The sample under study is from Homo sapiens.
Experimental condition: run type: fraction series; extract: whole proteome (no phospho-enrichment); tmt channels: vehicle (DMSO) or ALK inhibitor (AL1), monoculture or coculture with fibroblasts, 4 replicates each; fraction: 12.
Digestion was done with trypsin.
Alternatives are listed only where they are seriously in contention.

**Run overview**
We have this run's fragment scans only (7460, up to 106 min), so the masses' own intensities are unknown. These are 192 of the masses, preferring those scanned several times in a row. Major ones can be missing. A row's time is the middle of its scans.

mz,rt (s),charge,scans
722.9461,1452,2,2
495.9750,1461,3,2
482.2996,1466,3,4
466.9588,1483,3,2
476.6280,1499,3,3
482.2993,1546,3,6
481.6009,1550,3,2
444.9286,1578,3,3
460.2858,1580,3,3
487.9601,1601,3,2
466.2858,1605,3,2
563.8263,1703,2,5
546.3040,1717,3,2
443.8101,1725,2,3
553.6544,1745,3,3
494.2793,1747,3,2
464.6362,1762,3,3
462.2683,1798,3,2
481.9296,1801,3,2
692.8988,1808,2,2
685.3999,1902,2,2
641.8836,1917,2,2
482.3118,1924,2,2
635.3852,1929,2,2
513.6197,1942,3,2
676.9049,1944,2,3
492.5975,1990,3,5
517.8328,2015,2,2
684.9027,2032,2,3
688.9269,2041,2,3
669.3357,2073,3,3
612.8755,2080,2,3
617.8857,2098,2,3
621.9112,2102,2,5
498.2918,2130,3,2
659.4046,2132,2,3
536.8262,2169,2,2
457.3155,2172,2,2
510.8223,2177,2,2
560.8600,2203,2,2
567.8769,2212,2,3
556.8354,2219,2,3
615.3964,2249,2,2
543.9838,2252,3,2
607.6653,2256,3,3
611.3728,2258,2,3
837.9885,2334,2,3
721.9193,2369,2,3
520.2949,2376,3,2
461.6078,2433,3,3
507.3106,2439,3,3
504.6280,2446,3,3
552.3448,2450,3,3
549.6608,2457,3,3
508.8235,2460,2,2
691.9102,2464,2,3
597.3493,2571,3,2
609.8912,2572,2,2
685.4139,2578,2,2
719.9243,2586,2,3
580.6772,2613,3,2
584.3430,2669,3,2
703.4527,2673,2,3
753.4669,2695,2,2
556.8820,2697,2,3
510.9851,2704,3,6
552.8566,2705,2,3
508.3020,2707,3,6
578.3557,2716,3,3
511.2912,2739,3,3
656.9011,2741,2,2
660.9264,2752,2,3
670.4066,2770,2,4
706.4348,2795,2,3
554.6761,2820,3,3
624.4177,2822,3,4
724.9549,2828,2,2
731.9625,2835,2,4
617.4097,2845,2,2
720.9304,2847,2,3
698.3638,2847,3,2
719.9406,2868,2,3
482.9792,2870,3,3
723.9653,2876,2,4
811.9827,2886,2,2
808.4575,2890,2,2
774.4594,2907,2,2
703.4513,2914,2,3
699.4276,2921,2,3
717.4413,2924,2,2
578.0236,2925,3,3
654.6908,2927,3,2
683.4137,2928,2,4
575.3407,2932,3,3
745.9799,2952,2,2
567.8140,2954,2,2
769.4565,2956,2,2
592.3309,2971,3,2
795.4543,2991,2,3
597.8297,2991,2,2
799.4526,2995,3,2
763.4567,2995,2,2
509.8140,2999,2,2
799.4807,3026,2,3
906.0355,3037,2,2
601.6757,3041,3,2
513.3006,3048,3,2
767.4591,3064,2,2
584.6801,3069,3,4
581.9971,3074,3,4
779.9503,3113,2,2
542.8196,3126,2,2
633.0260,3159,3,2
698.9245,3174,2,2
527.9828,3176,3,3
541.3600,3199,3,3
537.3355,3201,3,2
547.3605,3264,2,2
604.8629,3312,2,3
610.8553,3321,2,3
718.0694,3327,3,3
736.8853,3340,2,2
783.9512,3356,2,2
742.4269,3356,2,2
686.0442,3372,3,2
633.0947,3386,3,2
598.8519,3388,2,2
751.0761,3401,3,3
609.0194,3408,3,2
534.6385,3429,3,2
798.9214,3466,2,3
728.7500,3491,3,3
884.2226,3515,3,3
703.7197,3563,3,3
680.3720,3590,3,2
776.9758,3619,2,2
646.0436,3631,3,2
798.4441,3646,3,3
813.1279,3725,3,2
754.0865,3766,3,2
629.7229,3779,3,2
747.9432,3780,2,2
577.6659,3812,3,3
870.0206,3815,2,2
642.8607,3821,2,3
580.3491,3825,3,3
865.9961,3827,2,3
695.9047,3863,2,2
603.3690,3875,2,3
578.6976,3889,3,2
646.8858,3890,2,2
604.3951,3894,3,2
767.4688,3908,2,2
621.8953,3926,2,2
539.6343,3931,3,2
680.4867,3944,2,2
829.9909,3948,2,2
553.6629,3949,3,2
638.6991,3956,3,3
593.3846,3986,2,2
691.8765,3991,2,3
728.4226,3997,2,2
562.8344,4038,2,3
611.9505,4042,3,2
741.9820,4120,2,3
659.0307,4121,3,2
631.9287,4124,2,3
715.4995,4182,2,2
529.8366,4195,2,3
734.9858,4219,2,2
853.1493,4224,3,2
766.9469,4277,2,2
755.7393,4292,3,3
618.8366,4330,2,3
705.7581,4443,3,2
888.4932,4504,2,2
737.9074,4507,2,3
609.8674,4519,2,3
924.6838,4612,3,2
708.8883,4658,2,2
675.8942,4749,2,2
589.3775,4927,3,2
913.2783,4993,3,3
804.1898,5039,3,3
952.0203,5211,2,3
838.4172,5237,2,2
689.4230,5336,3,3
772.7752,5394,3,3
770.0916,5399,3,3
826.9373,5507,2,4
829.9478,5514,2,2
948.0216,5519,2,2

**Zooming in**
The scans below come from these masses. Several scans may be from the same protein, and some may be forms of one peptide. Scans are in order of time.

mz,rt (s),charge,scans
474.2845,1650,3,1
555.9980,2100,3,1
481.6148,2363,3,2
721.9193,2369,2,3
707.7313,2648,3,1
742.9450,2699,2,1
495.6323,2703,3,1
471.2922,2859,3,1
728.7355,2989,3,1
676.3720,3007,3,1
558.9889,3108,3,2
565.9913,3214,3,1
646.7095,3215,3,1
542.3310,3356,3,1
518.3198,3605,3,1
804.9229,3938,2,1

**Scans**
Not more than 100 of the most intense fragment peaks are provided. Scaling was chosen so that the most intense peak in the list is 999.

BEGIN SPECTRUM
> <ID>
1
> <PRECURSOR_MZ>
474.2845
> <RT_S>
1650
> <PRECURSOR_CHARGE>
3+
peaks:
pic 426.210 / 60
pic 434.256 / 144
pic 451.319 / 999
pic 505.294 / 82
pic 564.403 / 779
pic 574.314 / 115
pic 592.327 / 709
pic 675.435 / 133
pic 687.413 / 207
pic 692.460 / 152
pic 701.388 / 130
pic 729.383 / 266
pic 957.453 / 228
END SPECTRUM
Best candidate: (tmtpro)-EASHQLK(tmtpro) (99%)
Explained peaks: 451.32: y1+; 564.40: y2+; 692.46: y3+; 434.26: b1+; 505.29: b2+; 592.33: b3+; 729.38: b4+; 675.44: y3-NH3+; 574.31: b3-H2O+; 701.39: a4+

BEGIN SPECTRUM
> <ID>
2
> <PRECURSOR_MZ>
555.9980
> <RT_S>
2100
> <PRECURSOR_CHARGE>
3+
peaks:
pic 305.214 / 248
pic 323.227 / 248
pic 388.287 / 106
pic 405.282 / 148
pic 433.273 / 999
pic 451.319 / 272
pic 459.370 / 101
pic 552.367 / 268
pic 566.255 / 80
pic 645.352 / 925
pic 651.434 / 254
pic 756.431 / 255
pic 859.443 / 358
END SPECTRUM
Best candidate: (tmtpro)-QPDVDRVTK(tmtpro) (98%)
Explained peaks: 451.32: y1+; 552.37: y2+; 651.43: y3+; 433.27: b1+; 645.35: b3+; 859.44: b5+; 405.28: a1+; 305.21: tag ion

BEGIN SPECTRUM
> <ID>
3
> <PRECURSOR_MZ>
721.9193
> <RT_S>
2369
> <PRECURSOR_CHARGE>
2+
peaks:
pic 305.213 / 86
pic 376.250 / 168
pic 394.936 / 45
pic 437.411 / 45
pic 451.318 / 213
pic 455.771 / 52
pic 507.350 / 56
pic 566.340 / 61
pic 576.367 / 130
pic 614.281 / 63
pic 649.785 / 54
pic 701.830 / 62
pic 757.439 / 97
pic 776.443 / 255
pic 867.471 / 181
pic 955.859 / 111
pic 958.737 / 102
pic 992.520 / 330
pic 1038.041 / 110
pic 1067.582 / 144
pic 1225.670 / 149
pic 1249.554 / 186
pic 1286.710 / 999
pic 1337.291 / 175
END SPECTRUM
Best candidate: (tmtpro)-ASLAETDK(tmtpro) (99%)
Explained peaks: 451.32: y1+; 566.34: y2+; 867.47: y5+; 1067.58: y7+; 376.25: b1+; 576.37: b3+; 776.44: b5+; 992.52: b7+; 305.21: tag ion

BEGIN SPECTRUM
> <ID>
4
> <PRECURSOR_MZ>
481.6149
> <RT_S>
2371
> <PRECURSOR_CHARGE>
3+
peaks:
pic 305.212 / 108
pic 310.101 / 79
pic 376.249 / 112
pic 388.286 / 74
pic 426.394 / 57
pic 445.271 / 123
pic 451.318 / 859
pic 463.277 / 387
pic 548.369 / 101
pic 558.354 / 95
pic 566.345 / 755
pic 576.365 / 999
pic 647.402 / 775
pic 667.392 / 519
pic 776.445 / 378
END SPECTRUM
The same neutral mass as scan 3, in a different charge state and at about the same time. The peaks in common include that scan's b1+, b3+, b5+, y1+ and y2+.
Best candidate: (tmtpro)-ASLAETDK(tmtpro) (99%)
Explained peaks: 451.32: y1+; 566.35: y2+; 667.39: y3+; 376.25: b1+; 463.28: b2+; 576.37: b3+; 647.40: b4+; 776.45: b5+; 445.27: b2-H2O+; 558.35: b3-H2O+; 548.37: a3+; 305.21: tag ion

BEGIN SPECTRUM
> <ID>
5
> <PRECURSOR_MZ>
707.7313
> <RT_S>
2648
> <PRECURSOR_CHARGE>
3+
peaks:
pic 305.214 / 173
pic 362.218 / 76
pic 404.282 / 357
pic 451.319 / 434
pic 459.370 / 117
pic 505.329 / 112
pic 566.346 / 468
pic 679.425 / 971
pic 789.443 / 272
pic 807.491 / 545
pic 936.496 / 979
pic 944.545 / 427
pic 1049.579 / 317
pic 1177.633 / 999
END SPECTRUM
Best candidate: (tmtpro)-VTNSTELQHQLDK(tmtpro) (99%)
Explained peaks: 451.32: y1+; 566.35: y2+; 679.43: y3+; 807.49: y4+; 944.55: y5+; 404.28: b1+; 505.33: b2+; 936.50: b6+; 1049.58: b7+; 1177.63: b8+; 789.44: b5-H2O+; 305.21: tag ion

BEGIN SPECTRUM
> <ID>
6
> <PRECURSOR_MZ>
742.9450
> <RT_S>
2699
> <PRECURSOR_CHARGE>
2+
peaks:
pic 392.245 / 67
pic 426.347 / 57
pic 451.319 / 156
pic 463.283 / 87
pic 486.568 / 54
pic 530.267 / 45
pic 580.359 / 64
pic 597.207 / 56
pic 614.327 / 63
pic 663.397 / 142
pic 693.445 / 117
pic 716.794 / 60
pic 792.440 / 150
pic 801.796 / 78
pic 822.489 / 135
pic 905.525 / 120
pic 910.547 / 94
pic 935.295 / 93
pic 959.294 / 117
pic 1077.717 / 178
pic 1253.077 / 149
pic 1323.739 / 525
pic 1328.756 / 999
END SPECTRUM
Best candidate: (tmtpro)-SATVELEK(tmtpro) (99%)
Explained peaks: 451.32: y1+; 580.36: y2+; 693.45: y3+; 822.49: y4+; 392.25: b1+; 463.28: b2+; 663.40: b4+; 792.44: b5+; 905.53: b6+

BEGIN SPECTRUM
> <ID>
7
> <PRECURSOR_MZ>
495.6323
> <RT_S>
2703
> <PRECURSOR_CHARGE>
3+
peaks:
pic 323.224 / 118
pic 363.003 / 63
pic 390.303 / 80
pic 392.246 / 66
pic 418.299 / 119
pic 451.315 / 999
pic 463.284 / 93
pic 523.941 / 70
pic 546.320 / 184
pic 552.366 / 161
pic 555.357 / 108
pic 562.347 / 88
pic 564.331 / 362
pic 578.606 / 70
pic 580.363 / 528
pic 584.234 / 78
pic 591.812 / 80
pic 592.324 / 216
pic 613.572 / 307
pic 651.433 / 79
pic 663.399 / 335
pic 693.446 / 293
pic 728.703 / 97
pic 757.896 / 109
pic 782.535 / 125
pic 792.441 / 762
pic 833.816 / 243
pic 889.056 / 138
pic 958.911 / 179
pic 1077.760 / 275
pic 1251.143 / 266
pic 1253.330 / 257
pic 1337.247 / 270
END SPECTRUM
Same neutral mass as scan 6, at another charge and at about the same time. The peaks in common include that scan's b1+, b2+, b4+, b5+, y1+, y2+ and y3+.
Best candidate: (tmtpro)-SATVELEK(tmtpro) (99%)
Explained peaks: 451.32: y1+; 580.36: y2+; 693.45: y3+; 392.25: b1+; 463.28: b2+; 564.33: b3+; 663.40: b4+; 792.44: b5+; 562.35: y2-H2O+; 546.32: b3-H2O+

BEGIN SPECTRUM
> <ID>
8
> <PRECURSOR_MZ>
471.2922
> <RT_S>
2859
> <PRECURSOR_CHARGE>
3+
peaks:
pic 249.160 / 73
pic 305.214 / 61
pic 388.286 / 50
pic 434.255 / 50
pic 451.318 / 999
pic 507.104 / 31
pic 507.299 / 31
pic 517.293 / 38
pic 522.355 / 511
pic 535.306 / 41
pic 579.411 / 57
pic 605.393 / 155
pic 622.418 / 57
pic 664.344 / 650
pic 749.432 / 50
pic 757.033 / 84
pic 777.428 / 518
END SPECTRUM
Best candidate: (tmtpro)-ETEILAK(tmtpro) (99%)
Explained peaks: 451.32: y1+; 522.36: y2+; 434.26: b1+; 535.31: b2+; 664.34: b3+; 777.43: b4+; 517.29: b2-H2O+; 749.43: a4+; 305.21: tag ion

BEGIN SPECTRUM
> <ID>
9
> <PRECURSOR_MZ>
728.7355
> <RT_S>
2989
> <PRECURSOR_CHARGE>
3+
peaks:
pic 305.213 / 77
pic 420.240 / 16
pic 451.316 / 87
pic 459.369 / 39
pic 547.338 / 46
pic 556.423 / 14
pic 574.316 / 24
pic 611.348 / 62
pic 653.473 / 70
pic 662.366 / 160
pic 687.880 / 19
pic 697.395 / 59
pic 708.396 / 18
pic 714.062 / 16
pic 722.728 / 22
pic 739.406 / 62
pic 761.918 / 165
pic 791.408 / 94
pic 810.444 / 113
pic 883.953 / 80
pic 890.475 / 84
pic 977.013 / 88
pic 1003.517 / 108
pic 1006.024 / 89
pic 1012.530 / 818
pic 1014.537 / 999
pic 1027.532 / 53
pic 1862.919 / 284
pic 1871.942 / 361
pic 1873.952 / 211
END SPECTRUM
Best candidate: (tmtpro)-IEDEVTRQVAQC(cam)K(tmtpro) (99%)
Explained peaks: 451.32: y1+; 611.35: y2+; 739.41: y3+; 810.44: y4+; 697.40: y9++; 761.92: y10++; 883.95: y12++; 547.34: b2+; 662.37: b3+; 791.41: b4+; 890.48: b5+; 574.32: b7++; 687.88: b9++; 722.73: p-H2O+++; 305.21: tag ion

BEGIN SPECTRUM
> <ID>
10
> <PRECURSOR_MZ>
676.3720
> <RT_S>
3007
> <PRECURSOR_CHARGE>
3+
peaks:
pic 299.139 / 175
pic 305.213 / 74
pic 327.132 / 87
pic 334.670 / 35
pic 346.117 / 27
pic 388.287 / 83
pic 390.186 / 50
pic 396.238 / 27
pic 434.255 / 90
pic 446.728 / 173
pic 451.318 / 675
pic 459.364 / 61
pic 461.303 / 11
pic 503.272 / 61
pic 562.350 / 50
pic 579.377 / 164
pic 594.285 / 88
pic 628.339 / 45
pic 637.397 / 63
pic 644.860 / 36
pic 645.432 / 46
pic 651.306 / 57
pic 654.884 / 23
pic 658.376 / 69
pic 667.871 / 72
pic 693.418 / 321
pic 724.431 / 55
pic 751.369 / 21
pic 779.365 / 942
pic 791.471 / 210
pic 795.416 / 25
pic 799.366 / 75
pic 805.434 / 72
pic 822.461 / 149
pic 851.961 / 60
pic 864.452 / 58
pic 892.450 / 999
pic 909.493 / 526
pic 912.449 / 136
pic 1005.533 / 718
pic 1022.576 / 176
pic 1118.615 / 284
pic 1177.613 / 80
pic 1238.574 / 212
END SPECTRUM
Best candidate: (tmtpro)-EC(cam)GQLLISENQK(tmtpro) (99%)
Explained peaks: 451.32: y1+; 579.38: y2+; 693.42: y3+; 822.46: y4+; 909.49: y5+; 1022.58: y6+; 434.26: b1+; 594.29: b2+; 651.31: b3+; 779.37: b4+; 892.45: b5+; 1005.53: b6+; 1118.62: b7+; 562.35: y2-NH3+; 805.43: y4-NH3+; 751.37: a4+; 864.45: a5+; 346.12: int(C(cam)GQ); 305.21: tag ion

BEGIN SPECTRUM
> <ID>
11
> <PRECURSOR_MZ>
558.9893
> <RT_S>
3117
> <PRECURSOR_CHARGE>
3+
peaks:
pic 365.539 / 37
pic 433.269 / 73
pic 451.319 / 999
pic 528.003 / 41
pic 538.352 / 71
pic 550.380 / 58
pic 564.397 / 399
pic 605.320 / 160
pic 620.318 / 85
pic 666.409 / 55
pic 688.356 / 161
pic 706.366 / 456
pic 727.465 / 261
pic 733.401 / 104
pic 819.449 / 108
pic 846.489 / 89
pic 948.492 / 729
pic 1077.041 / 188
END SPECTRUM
Best candidate: (tmtpro)-QGDTIEYLK(tmtpro) (99%)
Explained peaks: 451.32: y1+; 564.40: y2+; 727.47: y3+; 433.27: b1+; 605.32: b3+; 706.37: b4+; 819.45: b5+; 948.49: b6+; 688.36: b4-H2O+
Looks chimeric with: (tmtpro)-EDALLYQSK(tmtpro) (3+), giving 538.35: y2+; 620.32: b3+; 666.41: y3+; 733.40: b4+; 846.49: b5+

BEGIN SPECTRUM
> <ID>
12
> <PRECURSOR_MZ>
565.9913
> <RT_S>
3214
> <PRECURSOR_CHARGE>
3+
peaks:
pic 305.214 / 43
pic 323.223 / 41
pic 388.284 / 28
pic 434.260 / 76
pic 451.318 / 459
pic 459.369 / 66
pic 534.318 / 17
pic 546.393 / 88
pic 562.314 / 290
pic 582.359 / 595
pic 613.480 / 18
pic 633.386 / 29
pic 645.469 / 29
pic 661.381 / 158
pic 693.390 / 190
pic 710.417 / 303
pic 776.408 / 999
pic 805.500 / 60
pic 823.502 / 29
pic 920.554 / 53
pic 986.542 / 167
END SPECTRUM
Best candidate: (tmtpro)-EQVDPLQMK(tmtpro) (99%)
Explained peaks: 451.32: y1+; 582.36: y2+; 710.42: y3+; 823.50: y4+; 920.55: y5+; 434.26: b1+; 562.31: b2+; 661.38: b3+; 776.41: b4+; 986.54: b6+; 693.39: y3-NH3+; 534.32: a2+; 633.39: a3+; 305.21: tag ion

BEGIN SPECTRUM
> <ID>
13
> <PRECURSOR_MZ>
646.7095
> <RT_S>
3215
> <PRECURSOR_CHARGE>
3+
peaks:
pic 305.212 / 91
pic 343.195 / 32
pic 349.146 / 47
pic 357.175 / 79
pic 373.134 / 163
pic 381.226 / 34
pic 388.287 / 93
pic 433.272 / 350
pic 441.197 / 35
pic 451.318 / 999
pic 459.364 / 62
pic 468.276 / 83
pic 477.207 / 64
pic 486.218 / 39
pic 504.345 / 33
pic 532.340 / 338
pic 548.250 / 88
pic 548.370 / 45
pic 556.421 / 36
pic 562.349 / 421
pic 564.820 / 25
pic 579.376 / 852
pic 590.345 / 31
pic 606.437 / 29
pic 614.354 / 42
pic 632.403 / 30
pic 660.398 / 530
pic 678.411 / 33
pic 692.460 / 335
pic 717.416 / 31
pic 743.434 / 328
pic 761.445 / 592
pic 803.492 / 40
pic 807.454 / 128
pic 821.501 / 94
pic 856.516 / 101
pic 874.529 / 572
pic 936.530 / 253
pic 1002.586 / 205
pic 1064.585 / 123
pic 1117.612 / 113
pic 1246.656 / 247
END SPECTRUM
Best candidate: (tmtpro)-QVQTLQDELQK(tmtpro) (99%)
Explained peaks: 451.32: y1+; 579.38: y2+; 692.46: y3+; 821.50: y4+; 936.53: y5+; 1064.59: y6+; 433.27: b1+; 532.34: b2+; 660.40: b3+; 761.45: b4+; 874.53: b5+; 1002.59: b6+; 1117.61: b7+; 1246.66: b8+; 562.35: y2-NH3+; 803.49: y4-H2O+; 743.43: b4-H2O+; 856.52: b5-H2O+; 504.35: a2+; 632.40: a3+; 343.20: int(QTL); 357.18: int(LQD); 373.13: int(QDE); 486.22: int(LQDE); 305.21: tag ion

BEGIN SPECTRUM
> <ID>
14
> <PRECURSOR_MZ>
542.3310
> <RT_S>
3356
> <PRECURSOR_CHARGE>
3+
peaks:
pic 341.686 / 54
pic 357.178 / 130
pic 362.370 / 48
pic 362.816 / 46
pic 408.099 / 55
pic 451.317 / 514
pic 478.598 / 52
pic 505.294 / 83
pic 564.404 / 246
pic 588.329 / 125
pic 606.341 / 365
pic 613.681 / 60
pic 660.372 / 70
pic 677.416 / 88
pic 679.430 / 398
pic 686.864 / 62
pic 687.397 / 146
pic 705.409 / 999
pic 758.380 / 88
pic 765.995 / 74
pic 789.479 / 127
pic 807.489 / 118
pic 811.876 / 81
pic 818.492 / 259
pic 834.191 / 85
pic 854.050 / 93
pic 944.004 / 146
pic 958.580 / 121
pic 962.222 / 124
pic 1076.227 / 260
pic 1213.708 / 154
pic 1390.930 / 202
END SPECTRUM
Best candidate: (tmtpro)-EATVIQDLK(tmtpro) (99%)
Explained peaks: 451.32: y1+; 564.40: y2+; 679.43: y3+; 807.49: y4+; 505.29: b2+; 606.34: b3+; 705.41: b4+; 818.49: b5+; 789.48: y4-H2O+; 588.33: b3-H2O+; 687.40: b4-H2O+; 677.42: a4+; 357.18: int(IQD)

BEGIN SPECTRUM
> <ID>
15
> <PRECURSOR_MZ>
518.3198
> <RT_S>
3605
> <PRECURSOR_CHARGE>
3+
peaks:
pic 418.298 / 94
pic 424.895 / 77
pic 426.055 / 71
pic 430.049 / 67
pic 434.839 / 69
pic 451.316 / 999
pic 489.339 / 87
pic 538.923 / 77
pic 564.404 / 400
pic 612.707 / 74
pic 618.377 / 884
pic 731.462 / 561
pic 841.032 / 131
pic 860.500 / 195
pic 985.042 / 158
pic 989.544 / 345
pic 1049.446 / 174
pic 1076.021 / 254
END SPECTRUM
Best candidate: (tmtpro)-LAEIEEIK(tmtpro) (99%)
Explained peaks: 451.32: y1+; 564.40: y2+; 418.30: b1+; 489.34: b2+; 618.38: b3+; 731.46: b4+; 860.50: b5+; 989.54: b6+

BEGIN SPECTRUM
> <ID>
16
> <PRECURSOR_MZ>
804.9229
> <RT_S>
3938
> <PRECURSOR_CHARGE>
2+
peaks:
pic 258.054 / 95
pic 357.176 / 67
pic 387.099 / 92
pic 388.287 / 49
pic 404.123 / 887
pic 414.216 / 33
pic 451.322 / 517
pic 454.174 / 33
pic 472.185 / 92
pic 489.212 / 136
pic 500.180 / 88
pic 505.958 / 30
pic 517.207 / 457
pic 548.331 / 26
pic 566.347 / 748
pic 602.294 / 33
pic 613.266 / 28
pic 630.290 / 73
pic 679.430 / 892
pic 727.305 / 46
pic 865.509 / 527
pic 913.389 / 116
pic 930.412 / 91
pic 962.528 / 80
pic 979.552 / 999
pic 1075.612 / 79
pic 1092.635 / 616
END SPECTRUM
Best candidate: C(cam)NEIINWLDK(tmtpro) (99%)
Explained peaks: 451.32: y1+; 566.35: y2+; 679.43: y3+; 865.51: y4+; 979.55: y5+; 1092.64: y6+; 404.12: b3+; 517.21: b4+; 630.29: b5+; 930.41: b7+; 548.33: y2-H2O+; 962.53: y5-NH3+; 1075.61: y6-NH3+; 258.05: b2-NH3+; 387.10: b3-NH3+; 500.18: b4-NH3+; 613.27: b5-NH3+; 727.31: b6-NH3+; 913.39: b7-NH3+; 489.21: a4+; 602.29: a5+; 357.18: int(NEI); 414.22: int(INW)

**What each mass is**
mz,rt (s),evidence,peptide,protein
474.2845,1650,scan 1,(tmtpro)-EASHQLK(tmtpro),EEA1
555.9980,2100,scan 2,(tmtpro)-QPDVDRVTK(tmtpro),MACF1
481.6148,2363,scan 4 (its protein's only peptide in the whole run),(tmtpro)-ASLAETDK(tmtpro),ATP6V1A (rests on one peptide)
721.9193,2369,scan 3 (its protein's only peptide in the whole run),(tmtpro)-ASLAETDK(tmtpro),ATP6V1A (rests on one peptide)
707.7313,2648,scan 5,(tmtpro)-VTNSTELQHQLDK(tmtpro),EEA1
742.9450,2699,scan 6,(tmtpro)-SATVELEK(tmtpro),MACF1
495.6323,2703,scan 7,(tmtpro)-SATVELEK(tmtpro),MACF1
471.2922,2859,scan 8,(tmtpro)-ETEILAK(tmtpro),MACF1
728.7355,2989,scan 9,(tmtpro)-IEDEVTRQVAQC(cam)K(tmtpro),MACF1
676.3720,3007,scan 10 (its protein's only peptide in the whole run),(tmtpro)-EC(cam)GQLLISENQK(tmtpro),PHF6 (rests on one peptide)
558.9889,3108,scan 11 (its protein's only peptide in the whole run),(tmtpro)-QGDTIEYLK(tmtpro),TMEM192 (rests on one peptide)
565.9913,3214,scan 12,(tmtpro)-EQVDPLQMK(tmtpro),MACF1
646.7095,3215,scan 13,(tmtpro)-QVQTLQDELQK(tmtpro),MACF1
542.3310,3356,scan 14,(tmtpro)-EATVIQDLK(tmtpro),EEA1
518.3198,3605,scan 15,(tmtpro)-LAEIEEIK(tmtpro),EEA1
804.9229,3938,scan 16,C(cam)NEIINWLDK(tmtpro),HSPA8

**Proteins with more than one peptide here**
- Scans 1, 5, 14 and 15: 4 peptides of Early endosome antigen 1 (EEA1, Q15075). These scans cover residues 203-211, 473-485, 924-930 and 1126-1133 of its 1411 residues.
- Scans 2, 6, 7, 8, 9, 12 and 13: 6 peptides of Microtubule-actin cross-linking factor 1, isoforms 1/2/3/4/5 (MACF1, Q9UPN3). These scans cover residues 361-367, 3876-3886, 5282-5290, 5936-5943, 6934-6942 and 7122-7134 of its 7388 residues.